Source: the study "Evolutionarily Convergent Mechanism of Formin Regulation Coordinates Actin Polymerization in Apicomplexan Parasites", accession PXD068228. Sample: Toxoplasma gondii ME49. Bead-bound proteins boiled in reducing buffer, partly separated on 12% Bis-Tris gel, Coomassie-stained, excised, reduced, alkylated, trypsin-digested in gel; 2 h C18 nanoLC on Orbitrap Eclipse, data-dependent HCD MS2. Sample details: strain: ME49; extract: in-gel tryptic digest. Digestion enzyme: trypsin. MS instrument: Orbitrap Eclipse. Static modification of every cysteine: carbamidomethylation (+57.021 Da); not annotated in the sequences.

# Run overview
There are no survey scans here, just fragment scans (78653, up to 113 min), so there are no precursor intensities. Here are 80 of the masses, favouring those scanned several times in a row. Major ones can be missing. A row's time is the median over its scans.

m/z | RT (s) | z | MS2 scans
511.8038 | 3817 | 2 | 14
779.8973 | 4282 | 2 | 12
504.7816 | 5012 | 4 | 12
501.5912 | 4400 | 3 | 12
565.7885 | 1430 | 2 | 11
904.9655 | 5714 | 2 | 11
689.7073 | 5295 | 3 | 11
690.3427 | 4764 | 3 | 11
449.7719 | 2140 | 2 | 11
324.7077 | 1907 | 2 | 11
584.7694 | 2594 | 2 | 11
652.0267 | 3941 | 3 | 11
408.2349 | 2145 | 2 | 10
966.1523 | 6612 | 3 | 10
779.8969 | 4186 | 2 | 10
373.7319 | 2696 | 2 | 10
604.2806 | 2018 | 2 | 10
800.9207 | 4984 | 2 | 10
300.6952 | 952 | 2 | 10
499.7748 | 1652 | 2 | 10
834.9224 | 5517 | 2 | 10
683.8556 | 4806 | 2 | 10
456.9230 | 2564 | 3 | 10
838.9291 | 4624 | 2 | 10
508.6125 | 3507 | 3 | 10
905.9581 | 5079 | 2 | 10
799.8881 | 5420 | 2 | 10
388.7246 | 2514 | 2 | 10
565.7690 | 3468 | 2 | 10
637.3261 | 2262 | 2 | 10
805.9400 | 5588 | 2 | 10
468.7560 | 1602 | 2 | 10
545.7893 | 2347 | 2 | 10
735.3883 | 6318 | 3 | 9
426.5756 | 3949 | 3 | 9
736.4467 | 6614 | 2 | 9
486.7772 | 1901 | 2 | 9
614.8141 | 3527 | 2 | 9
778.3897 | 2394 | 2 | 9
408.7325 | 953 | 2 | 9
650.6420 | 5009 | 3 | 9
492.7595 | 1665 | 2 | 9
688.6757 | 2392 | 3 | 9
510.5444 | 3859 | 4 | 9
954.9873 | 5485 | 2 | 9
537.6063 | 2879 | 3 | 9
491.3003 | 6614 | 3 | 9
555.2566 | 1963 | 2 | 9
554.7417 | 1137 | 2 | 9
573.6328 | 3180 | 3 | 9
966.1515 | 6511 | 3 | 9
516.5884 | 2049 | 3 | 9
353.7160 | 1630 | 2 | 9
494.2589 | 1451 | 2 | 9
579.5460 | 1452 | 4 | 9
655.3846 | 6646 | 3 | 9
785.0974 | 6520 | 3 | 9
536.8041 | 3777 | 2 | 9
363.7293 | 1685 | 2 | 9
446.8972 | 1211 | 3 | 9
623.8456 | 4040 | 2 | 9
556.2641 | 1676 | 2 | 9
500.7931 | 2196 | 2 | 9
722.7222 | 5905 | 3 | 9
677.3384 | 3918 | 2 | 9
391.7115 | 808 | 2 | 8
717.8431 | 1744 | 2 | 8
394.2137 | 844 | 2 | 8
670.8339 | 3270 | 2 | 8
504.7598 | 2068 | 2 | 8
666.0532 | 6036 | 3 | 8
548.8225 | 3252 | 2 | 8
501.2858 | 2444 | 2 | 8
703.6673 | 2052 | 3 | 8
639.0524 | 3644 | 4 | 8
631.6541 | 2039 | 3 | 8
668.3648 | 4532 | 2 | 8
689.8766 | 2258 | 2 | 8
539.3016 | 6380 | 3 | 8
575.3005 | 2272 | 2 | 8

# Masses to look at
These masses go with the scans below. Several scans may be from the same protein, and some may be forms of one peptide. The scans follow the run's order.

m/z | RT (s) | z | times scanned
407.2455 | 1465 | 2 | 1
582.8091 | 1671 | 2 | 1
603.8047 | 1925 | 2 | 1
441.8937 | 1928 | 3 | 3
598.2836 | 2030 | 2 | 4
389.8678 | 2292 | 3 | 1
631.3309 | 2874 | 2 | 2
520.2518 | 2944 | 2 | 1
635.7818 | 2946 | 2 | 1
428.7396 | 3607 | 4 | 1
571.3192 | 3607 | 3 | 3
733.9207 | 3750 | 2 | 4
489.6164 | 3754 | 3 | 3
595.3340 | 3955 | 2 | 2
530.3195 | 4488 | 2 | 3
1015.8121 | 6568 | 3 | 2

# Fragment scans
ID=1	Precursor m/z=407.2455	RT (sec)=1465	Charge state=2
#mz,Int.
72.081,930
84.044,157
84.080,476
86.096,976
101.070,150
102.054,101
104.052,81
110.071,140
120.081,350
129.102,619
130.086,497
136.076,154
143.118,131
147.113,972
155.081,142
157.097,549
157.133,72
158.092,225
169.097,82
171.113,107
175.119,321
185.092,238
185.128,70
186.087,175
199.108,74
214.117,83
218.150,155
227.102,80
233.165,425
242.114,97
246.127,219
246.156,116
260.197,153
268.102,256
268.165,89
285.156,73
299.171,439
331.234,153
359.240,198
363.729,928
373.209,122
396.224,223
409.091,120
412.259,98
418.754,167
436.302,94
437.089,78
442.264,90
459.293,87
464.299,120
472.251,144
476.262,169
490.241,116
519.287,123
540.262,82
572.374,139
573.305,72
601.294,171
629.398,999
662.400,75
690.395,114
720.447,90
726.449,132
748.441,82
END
Matched peaks:
- y1 +K, 147.113
- y2 +A, 218.150
- y3 +I, 331.234
- y4 +Q, 459.293
- y5 +L, 572.374
- y6 +G, 629.398
- y7 +P, 726.449
- y7^2+, 363.729
- b2 +SP, 185.092
- b3 +G, 242.114
- y1-H2O, 129.102
- y1-NH3, 130.086
- y4-NH3, 442.264
- a2, 157.097
- a3, 214.117
- internal GL-CO, 143.118
- internal PG, 155.081
- internal IA-CO, 157.133
- internal GL, 171.113
- internal IA, 185.128
- internal PGL, 268.165
- internal GLQ, 299.171
- internal PGLQ, 396.224
- immonium Q-NH3, 84.044
- immonium K-NH3, 84.080
- immonium L/I, 86.096
- immonium Q, 101.070
Candidate: SPGLQIAK
Confidence: 99%
Protein: MaoC family domain-containing protein (TGME49_229140, A0A125YVZ4)

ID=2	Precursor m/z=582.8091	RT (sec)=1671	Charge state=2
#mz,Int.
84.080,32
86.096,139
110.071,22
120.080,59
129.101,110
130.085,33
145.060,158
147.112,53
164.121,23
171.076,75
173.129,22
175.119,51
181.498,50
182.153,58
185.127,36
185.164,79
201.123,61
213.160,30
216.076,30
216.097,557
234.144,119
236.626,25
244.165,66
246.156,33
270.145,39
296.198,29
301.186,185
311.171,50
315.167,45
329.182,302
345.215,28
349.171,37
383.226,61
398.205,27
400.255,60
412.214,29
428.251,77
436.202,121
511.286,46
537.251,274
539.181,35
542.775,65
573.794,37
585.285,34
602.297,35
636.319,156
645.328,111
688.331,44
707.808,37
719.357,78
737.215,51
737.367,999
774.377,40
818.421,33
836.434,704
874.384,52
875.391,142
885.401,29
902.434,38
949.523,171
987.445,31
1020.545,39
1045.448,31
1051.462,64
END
Matched peaks:
- y1 +K, 147.112
- y2 +S, 234.144
- y3 +D, 349.171
- y4 +S, 436.202
- y5 +T, 537.251
- y6 +V, 636.319
- y7 +T, 737.367
- y8 +V, 836.434
- y9 +L, 949.523
- b2 +SG, 145.060
- b3 +A, 216.097
- b4 +L, 329.182
- b5 +V, 428.251
- y1-H2O, 129.101
- y1-NH3, 130.085
- y7-H2O, 719.357
- y8-H2O, 818.421
- b4-H2O, 311.171
- b6-H2O, 511.286
- a4, 301.186
- a5, 400.255
- internal VT-CO, 173.129
- internal AL, 185.127
- internal LV-CO, 185.164
- internal VT, 201.123
- internal LV, 213.160
- immonium K-NH3, 84.080
- immonium L/I, 86.096
Candidate: SGALVTVTSDSK
Confidence: 99%
Protein: MaoC family domain-containing protein (TGME49_229140, A0A125YVZ4)

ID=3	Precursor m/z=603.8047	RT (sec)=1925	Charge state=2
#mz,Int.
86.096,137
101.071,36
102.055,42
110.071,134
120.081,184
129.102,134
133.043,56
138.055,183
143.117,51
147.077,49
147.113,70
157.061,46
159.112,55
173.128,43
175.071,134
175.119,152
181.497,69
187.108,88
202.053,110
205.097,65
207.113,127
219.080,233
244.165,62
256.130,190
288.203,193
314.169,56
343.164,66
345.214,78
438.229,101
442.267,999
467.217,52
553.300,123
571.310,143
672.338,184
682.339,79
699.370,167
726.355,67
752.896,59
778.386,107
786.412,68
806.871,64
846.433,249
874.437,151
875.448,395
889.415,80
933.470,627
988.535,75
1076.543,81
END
Matched peaks:
- y1 +K, 147.113
- y3 +PT, 345.214
- y4 +P, 442.267
- y5 +E, 571.310
- y6 +Q, 699.370
- y7 +F, 846.433
- y8 +S, 933.470
- b2 +SS, 175.071
- y1-H2O, 129.102
- y5-H2O, 553.300
- y6-NH3, 682.339
- b2-H2O, 157.061
- b3-H2O, 256.130
- b4-H2O, 343.164
- a2, 147.077
- internal SV-CO, 159.112
- internal SV, 187.108
- immonium Q, 101.071
- immonium E, 102.055
- immonium F, 120.081
Candidate: SSVSFQEPPTK
Confidence: 99%
Protein: MaoC family domain-containing protein (TGME49_229140, A0A125YVZ4)

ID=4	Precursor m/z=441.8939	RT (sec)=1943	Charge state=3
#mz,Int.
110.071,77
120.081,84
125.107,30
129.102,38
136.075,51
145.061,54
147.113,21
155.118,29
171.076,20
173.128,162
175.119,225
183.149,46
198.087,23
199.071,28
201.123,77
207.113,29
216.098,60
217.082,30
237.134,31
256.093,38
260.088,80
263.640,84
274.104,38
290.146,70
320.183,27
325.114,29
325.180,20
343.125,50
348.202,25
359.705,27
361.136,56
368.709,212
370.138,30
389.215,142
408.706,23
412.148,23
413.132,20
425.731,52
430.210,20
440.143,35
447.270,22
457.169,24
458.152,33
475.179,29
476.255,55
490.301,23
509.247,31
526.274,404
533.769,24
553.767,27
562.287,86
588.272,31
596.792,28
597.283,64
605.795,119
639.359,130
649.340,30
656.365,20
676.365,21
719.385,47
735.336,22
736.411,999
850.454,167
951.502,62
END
Matched peaks:
- y1 +R, 175.119
- y2 +D, 290.146
- y3 +V, 389.215
- y4 +H, 526.274
- y4^2+, 263.640
- y5 +L, 639.359
- y5^2+, 320.183
- y6 +P, 736.411
- y6^2+, 368.709
- y7 +N, 850.454
- y7^2+, 425.731
- y8 +T, 951.502
- y8^2+, 476.255
- y9^2+ +D, 533.769
- y11^2+ +SG, 605.795
- b2 +LS, 201.123
- y4-NH3, 509.247
- y6-NH3, 719.385
- y6-H2O^2+, 359.705
- y10-NH3^2+, 553.767
- y11-H2O^2+, 596.792
- y11-NH3^2+, 597.283
- a2, 173.128
- internal SG, 145.061
- internal TN-H2O, 198.087
- internal DT-H2O, 199.071
- internal TN, 216.098
- internal DT, 217.082
- internal HV, 237.134
- internal GDT-H2O, 256.093
- internal SGD, 260.088
- internal GDT, 274.104
- internal PLH, 348.202
- internal SGDT, 361.136
- internal PLHV, 447.270
- immonium H, 110.071
Candidate: LSGDTNPLHVDR
Confidence: 99%
Protein: MaoC family domain-containing protein (TGME49_229140, A0A125YVZ4)

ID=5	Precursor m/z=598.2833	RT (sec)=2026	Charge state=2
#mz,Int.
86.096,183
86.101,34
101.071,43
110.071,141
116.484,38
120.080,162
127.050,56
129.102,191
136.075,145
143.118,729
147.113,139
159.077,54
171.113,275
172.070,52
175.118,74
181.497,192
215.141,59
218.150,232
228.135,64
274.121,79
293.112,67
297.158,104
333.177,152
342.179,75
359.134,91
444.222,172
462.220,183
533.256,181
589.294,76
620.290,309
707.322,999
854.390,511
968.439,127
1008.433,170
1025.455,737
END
Matched peaks:
- y1 +K, 147.113
- y2 +A, 218.150
- y3 +D, 333.177
- y4 +E, 462.220
- y5 +A, 533.256
- y6 +S, 620.290
- y7 +S, 707.322
- y8 +F, 854.390
- y9 +N, 968.439
- y10 +G, 1025.455
- b2 +GL, 171.113
- b3 +G, 228.135
- b4 +N, 342.179
- y1-H2O, 129.102
- y10-NH3, 1008.433
- a2, 143.118
- internal SA, 159.077
- internal GN, 172.070
- immonium L/I, 86.096
- immonium F, 120.080
Candidate: GLGNFSSAEDAK
Confidence: 99%
Protein: MaoC family domain-containing protein (TGME49_229140, A0A125YVZ4)

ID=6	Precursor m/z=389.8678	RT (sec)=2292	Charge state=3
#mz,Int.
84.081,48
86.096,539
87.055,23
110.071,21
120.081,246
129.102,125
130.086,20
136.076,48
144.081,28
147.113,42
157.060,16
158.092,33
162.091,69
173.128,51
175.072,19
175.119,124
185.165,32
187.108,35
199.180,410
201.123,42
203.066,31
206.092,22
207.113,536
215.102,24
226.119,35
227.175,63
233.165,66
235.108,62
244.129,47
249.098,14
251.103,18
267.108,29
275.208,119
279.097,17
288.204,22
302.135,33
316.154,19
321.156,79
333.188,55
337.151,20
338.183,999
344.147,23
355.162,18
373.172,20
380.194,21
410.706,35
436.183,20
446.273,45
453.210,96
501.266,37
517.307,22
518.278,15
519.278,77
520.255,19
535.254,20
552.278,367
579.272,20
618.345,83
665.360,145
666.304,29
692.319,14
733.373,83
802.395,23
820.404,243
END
Matched peaks:
- y1 +K, 147.113
- y2 +K, 275.208
- y4 +ED, 519.278
- y5 +V, 618.345
- y6 +D, 733.373
- y7 +S, 820.404
- y7^2+, 410.706
- b2 +SF, 235.108
- y1-H2O, 129.102
- y1-NH3, 130.086
- y3-NH3^2+, 187.108
- y4-H2O, 501.266
- y7-H2O, 802.395
- a2, 207.113
- internal SDV, 302.135
- internal DVE, 344.147
- internal EDK-H2O, 355.162
- internal EDK, 373.172
- immonium K-NH3, 84.081
- immonium L/I, 86.096
- immonium F, 120.081
Candidate: SFISDVEDKK
Confidence: 99%
Protein: MaoC family domain-containing protein (TGME49_229140, A0A125YVZ4)

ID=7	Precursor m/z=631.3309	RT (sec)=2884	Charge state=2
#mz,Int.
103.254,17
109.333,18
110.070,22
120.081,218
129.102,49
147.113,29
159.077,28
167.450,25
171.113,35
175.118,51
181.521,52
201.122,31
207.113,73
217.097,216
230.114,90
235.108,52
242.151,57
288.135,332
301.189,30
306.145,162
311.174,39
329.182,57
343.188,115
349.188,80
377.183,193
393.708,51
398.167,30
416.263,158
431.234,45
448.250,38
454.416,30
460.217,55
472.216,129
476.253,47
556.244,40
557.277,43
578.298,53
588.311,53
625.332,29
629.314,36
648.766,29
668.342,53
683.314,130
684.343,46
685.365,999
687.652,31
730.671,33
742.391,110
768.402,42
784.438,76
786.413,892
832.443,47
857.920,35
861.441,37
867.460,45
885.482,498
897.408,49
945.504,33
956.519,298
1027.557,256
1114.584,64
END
Matched peaks:
- y1 +R, 175.118
- y3 +QL, 416.263
- y5 +GD, 588.311
- y6 +P, 685.365
- y6^2+, 343.188
- y7 +T, 786.413
- y7^2+, 393.708
- y8 +V, 885.482
- y9 +A, 956.519
- y10 +A, 1027.557
- y11 +S, 1114.584
- b2 +FS, 235.108
- b3 +A, 306.145
- b4 +A, 377.183
- b5 +V, 476.253
- y6-NH3, 668.342
- y7-H2O, 768.402
- b2-H2O, 217.097
- b3-H2O, 288.135
- a2, 207.113
- a4, 349.188
- internal SA, 159.077
- internal AV, 171.113
- internal SAA, 230.114
- internal QL, 242.151
- internal SAAV, 329.182
- internal PGDQ, 398.167
- immonium F, 120.081
Candidate: FSAAVTPGDQLR
Confidence: 99%
Protein: MaoC family domain-containing protein (TGME49_229140, A0A125YVZ4)

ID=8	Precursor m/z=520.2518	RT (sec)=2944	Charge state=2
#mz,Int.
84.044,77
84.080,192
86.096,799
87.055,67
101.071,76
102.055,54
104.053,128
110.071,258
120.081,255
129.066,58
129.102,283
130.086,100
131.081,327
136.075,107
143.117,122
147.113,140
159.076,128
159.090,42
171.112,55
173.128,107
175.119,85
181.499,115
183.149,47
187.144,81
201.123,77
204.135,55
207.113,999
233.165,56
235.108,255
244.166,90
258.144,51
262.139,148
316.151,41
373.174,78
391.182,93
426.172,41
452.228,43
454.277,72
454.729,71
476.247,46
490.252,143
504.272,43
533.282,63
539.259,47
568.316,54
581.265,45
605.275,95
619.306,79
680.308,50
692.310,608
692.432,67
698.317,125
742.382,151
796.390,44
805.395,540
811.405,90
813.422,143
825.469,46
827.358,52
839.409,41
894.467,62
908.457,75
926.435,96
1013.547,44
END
Compared with scan 6, the neutral mass is about 128.09 Da lighter. The peaks in common include that scan's b2 and y1. Shifted by that mass: scan 6's y4 to 391.182 (y3 here), y5 to 490.252 (y4 here), y6 to 605.275 (y5 here), y7 to 692.310 (y6 here).
Matched peaks:
- y1 +K, 147.113
- y2 +D, 262.139
- y3 +E, 391.182
- y4 +V, 490.252
- y5 +D, 605.275
- y6 +S, 692.310
- y7 +I, 805.395
- b2 +SF, 235.108
- y1-H2O, 129.102
- y1-NH3, 130.086
- y3-H2O, 373.174
- a2, 207.113
- internal IS-CO, 173.128
- internal IS, 201.123
- internal ISD, 316.151
- immonium E-H2O, 84.044
- immonium K-NH3, 84.080
- immonium L/I, 86.096
- immonium E, 102.055
- immonium F, 120.081
Candidate: SFISDVEDK
Confidence: 99%
Protein: MaoC family domain-containing protein (TGME49_229140, A0A125YVZ4)

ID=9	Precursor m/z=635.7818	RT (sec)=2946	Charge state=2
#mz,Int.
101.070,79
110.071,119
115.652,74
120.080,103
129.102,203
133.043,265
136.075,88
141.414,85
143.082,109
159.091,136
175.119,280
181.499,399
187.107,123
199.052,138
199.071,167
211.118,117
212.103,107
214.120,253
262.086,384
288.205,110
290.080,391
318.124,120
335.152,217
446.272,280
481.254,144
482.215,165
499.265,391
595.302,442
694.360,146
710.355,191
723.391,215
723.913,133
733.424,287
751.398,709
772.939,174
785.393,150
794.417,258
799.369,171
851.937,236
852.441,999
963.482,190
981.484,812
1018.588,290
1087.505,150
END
Matched peaks:
- y1 +R, 175.119
- y2 +C, 335.152
- y3 +F, 482.215
- y4 +L, 595.302
- y5 +V, 694.360
- y6 +G, 751.398
- y7 +T, 852.441
- y8 +E, 981.484
- b2 +CE, 290.080
- y2-NH3, 318.124
- y8-H2O, 963.482
- a1, 133.043
- a2, 262.086
- immonium F, 120.080
Candidate: CEETGVLFCR
Confidence: 99%
Protein: MaoC family domain-containing protein (TGME49_229140, A0A125YVZ4)

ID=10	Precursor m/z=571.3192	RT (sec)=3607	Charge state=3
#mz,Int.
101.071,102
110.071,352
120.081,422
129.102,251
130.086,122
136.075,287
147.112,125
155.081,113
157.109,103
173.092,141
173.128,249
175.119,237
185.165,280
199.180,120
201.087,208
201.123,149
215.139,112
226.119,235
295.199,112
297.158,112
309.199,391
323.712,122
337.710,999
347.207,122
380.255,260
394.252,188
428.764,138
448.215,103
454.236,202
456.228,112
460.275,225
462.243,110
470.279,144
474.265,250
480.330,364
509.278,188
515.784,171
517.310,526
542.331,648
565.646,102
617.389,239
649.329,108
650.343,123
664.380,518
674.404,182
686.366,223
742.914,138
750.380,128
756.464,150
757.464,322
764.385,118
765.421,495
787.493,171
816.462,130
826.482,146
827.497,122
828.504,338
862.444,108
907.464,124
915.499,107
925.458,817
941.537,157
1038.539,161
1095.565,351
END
Matched peaks:
- y1 +R, 175.119
- y3 +AT, 347.207
- y5 +GI, 517.310
- y6 +F, 664.380
- y7 +T, 765.421
- y8 +C, 925.458
- y9 +L, 1038.539
- y10 +G, 1095.565
- b4, 480.330
- b5 +H, 617.389
- b5^2+, 309.199
- b6 +G, 674.404
- b6^2+, 337.710
- b7 +L, 787.493
- b7^2+, 394.252
- b8^2+ +C, 474.265
- y1-H2O, 157.109
- b9-H2O^2+, 515.784
- prec-NH3^3+, 565.646
- internal AT-H2O, 155.081
- internal AT, 173.092
- immonium H, 110.071
- immonium F, 120.081
Candidate: RPILHGLCTFGIATR
Confidence: 99%
Protein: MaoC family domain-containing protein (TGME49_229140, A0A125YVZ4)

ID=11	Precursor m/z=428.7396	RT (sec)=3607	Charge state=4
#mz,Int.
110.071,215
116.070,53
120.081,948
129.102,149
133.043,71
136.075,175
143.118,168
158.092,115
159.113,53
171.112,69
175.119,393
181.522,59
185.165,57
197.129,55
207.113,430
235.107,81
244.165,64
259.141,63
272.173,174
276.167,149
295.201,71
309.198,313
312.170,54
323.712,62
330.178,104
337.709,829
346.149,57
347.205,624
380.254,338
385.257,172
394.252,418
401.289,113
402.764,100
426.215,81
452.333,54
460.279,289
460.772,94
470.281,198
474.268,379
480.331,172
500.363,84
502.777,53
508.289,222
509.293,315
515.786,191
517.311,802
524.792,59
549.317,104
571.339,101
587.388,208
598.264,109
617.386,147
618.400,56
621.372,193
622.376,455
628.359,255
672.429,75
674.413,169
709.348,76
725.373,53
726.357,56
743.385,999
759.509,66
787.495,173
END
Same neutral mass as scan 10, at another charge and at about the same time. The peaks in common include scan 10's b6, b6^2+, b7, b7^2+, b8^2+, y1, y3 and y5.
Matched peaks:
- y1 +R, 175.119
- y2 +T, 276.167
- y3 +A, 347.205
- y5 +GI, 517.311
- b4, 480.331
- b5 +H, 617.386
- b5^2+, 309.198
- b6 +G, 674.413
- b6^2+, 337.709
- b7 +L, 787.495
- b7^2+, 394.252
- b8^2+ +C, 474.268
- b9^2+ +T, 524.792
- y1-NH3, 158.092
- y2-NH3, 259.141
- y3-NH3, 330.178
- b9-H2O^2+, 515.786
- a4, 452.333
- internal GL-CO, 143.118
- internal GL, 171.112
- immonium H, 110.071
- immonium F, 120.081
- immonium C(cam), 133.043
Candidate: RPILHGLCTFGIATR
Confidence: 99%
Protein: MaoC family domain-containing protein (TGME49_229140, A0A125YVZ4)

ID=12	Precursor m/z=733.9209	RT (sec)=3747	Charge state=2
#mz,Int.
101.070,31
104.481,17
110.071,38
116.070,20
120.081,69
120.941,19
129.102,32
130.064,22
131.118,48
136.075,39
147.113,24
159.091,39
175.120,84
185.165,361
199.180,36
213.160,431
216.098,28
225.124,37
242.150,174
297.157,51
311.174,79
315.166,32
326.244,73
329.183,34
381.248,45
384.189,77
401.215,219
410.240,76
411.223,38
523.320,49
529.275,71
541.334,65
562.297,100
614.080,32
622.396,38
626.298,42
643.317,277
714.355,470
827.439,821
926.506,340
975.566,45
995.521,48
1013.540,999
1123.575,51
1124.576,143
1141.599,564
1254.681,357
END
Matched peaks:
- y1 +R, 175.120
- y3 +PE, 401.215
- y4 +Q, 529.275
- y5 +N, 643.317
- y6 +A, 714.355
- y7 +L, 827.439
- y8 +V, 926.506
- y9 +S, 1013.540
- y10 +Q, 1141.599
- y11 +I, 1254.681
- b2 +VI, 213.160
- b3 +I, 326.244
- b5 +QS, 541.334
- y3-NH3, 384.189
- y9-H2O, 995.521
- y10-NH3, 1124.576
- y10-H2O^2+, 562.297
- b5-H2O, 523.320
- b6-H2O, 622.396
- a2, 185.165
- internal QS, 216.098
- internal IQ, 242.150
- internal QSV-H2O, 297.157
- internal IQS-H2O, 311.174
- internal QSV, 315.166
- internal IQS, 329.183
- immonium Q, 101.070
Candidate: VIIQSVLANQPER
Confidence: 99%
Protein: MaoC family domain-containing protein (TGME49_229140, A0A125YVZ4)

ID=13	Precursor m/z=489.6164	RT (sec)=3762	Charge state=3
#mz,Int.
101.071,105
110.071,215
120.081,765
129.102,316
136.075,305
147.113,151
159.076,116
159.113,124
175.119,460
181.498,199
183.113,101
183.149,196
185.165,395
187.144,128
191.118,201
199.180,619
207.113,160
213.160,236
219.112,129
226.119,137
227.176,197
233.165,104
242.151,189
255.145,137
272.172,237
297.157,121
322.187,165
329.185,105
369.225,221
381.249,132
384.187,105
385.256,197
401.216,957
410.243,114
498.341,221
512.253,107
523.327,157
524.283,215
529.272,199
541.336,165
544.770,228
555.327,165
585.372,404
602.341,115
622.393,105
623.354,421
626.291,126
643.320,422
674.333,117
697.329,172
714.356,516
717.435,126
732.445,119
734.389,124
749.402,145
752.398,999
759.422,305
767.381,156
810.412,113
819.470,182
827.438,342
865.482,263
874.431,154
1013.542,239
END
Same neutral mass as scan 12, at another charge and at about the same time. Recurring here: that scan's b5, y1, y3, y4, y5, y6, y7 and y9.
Matched peaks:
- y1 +R, 175.119
- y3 +PE, 401.216
- y4 +Q, 529.272
- y5 +N, 643.320
- y6 +A, 714.356
- y7 +L, 827.438
- y9 +SV, 1013.542
- b2 +VI, 213.160
- b5 +IQS, 541.336
- y3-NH3, 384.187
- y4-NH3, 512.253
- y5-NH3, 626.291
- y6-NH3, 697.329
- y7-NH3, 810.412
- b5-H2O, 523.327
- b6-H2O, 622.393
- a2, 185.165
- internal IQS, 329.185
- immonium Q, 101.071
Candidate: VIIQSVLANQPER
Confidence: 99%
Protein: MaoC family domain-containing protein (TGME49_229140, A0A125YVZ4)

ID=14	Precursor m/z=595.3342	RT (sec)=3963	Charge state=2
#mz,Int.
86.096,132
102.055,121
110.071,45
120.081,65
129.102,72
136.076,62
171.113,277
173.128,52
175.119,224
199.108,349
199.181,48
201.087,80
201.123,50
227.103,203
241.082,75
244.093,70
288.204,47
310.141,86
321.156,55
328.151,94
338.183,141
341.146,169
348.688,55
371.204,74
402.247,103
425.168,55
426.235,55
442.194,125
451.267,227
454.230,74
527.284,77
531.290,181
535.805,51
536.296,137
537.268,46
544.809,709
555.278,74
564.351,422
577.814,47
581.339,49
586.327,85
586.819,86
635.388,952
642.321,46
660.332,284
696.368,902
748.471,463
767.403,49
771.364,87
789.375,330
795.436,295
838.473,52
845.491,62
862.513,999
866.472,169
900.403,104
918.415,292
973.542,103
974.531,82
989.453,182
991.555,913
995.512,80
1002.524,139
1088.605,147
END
Matched peaks:
- y1 +R, 175.119
- y2 +Y, 338.183
- y3 +L, 451.267
- y4 +L, 564.351
- y5 +A, 635.388
- y6 +L, 748.471
- y7 +N, 862.513
- y8 +E, 991.555
- y9 +P, 1088.605
- y9^2+, 544.809
- b2 +TP, 199.108
- b3 +E, 328.151
- b4 +N, 442.194
- b5 +L, 555.278
- y2-NH3, 321.156
- y7-NH3, 845.491
- y8-H2O, 973.542
- y8-NH3, 974.531
- y9-H2O^2+, 535.805
- y9-NH3^2+, 536.296
- b3-H2O, 310.141
- b4-NH3, 425.168
- b5-H2O, 537.268
- a2, 171.113
- a5, 527.284
- prec-H2O^2+, 586.327
- prec-NH3^2+, 586.819
- internal PE, 227.103
- internal EN, 244.093
- internal PEN, 341.146
- internal PENL, 454.230
- immonium L/I, 86.096
- immonium E, 102.055
- immonium Y, 136.076
Candidate: TPENLALLYR
Confidence: 99%
Protein: MaoC family domain-containing protein (TGME49_229140, A0A125YVZ4)
Further peaks fit a co-eluting peptide: VRDPLDVAEEEENLR, charge 3, m/z 595.30; its peaks: y2 288.204, b3 371.204, y3 402.247, y4 531.290, b5 581.339, y5 660.332, b6 696.368, y6 789.375, b7 795.436, b8 866.472, y7 918.415, y8 989.453, b9 995.512

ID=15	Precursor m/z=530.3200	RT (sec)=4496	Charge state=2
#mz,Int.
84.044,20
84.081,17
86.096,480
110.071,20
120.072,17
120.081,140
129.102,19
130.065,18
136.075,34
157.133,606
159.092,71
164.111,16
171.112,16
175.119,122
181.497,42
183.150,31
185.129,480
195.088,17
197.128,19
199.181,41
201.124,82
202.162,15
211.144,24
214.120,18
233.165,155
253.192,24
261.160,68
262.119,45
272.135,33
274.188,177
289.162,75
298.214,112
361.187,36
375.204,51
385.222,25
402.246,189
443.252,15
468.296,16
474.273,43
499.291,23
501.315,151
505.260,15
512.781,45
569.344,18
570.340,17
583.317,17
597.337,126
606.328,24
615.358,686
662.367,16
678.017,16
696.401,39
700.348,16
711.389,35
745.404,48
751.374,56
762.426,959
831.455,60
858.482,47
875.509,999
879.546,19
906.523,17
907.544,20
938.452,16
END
Matched peaks:
- y1 +R, 175.119
- y2 +N, 289.162
- y3 +I, 402.246
- y4 +V, 501.315
- y5 +N, 615.358
- y6 +F, 762.426
- y7 +L, 875.509
- b2 +AI, 185.129
- b3 +L, 298.214
- y2-NH3, 272.135
- y3-NH3, 385.222
- y6-NH3, 745.404
- y7-NH3, 858.482
- a2, 157.133
- internal NV, 214.120
- internal LF-CO, 233.165
- internal LF, 261.160
- internal FN, 262.119
- internal FNV, 361.187
- internal LFN, 375.204
- internal LFNV, 474.273
- immonium L/I, 86.096
- immonium F, 120.081
Candidate: AILFNVINR
Confidence: 99%
Protein: MaoC family domain-containing protein (TGME49_229140, A0A125YVZ4)
Further peaks fit a co-eluting peptide: RTPLEVPLWPTSRPPDVR, charge 4, m/z 529.80; its peaks: y2 274.188, b4 468.296, y5 583.317, b5 597.337, b6 696.401

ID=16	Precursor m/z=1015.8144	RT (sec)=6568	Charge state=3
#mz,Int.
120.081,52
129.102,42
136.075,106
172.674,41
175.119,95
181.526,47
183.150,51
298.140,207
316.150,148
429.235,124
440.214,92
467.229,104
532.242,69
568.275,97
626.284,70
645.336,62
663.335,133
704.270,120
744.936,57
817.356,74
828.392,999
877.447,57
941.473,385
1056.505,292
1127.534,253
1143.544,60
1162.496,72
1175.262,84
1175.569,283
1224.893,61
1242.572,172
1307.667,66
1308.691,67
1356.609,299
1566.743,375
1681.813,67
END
Matched peaks:
- y1 +R, 175.119
- y3 +YE, 467.229
- y4 +T, 568.275
- y6 +PY, 828.392
- y7 +L, 941.473
- y8 +D, 1056.505
- y9 +A, 1127.534
- y10 +D, 1242.572
- y11 +N, 1356.609
- y13 +PL, 1566.743
- b3 +DSI, 316.150
- b4 +I, 429.235
- b6 +YA, 663.335
- b3-H2O, 298.140
- internal DPLN, 440.214
- internal PLNDAD, 626.284
- immonium Y, 136.075
Candidate: DSIIYALGVGCSQDPLNDADLPYTYER
Confidence: 99%
Protein: MaoC family domain-containing protein (TGME49_229140, A0A125YVZ4)

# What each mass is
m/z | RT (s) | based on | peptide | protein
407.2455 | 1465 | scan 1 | SPGLQIAK | MaoC family domain-containing protein (A0A125YVZ4)
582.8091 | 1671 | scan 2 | SGALVTVTSDSK | MaoC family domain-containing protein (A0A125YVZ4)
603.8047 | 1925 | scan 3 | SSVSFQEPPTK | MaoC family domain-containing protein (A0A125YVZ4)
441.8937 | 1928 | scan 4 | LSGDTNPLHVDR | MaoC family domain-containing protein (A0A125YVZ4)
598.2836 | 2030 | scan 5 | GLGNFSSAEDAK | MaoC family domain-containing protein (A0A125YVZ4)
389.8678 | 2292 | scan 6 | SFISDVEDKK | MaoC family domain-containing protein (A0A125YVZ4)
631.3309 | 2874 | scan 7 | FSAAVTPGDQLR | MaoC family domain-containing protein (A0A125YVZ4)
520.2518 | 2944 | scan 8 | SFISDVEDK | MaoC family domain-containing protein (A0A125YVZ4)
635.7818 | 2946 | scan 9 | CEETGVLFCR | MaoC family domain-containing protein (A0A125YVZ4)
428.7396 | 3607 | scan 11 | RPILHGLCTFGIATR | MaoC family domain-containing protein (A0A125YVZ4)
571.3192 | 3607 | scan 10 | RPILHGLCTFGIATR | MaoC family domain-containing protein (A0A125YVZ4)
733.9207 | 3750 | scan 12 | VIIQSVLANQPER | MaoC family domain-containing protein (A0A125YVZ4)
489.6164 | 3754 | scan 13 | VIIQSVLANQPER | MaoC family domain-containing protein (A0A125YVZ4)
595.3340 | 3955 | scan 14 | TPENLALLYR | MaoC family domain-containing protein (A0A125YVZ4)
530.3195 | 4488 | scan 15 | AILFNVINR | MaoC family domain-containing protein (A0A125YVZ4)
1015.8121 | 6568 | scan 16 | DSIIYALGVGCSQDPLNDADLPYTYER | MaoC family domain-containing protein (A0A125YVZ4)

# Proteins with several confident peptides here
- Scans 1, 2, 3, 4, 5, 6, 7, 8, 9, 10, 11, 12, 13, 14, 15 and 16: 14 peptides of MaoC family domain-containing protein (TGME49_229140, A0A125YVZ4). These scans cover residues 27-53, 116-147, 156-167, 181-191, 197-218, 228-255, 263-274, 291-299 and 316-323 of its 324 residues.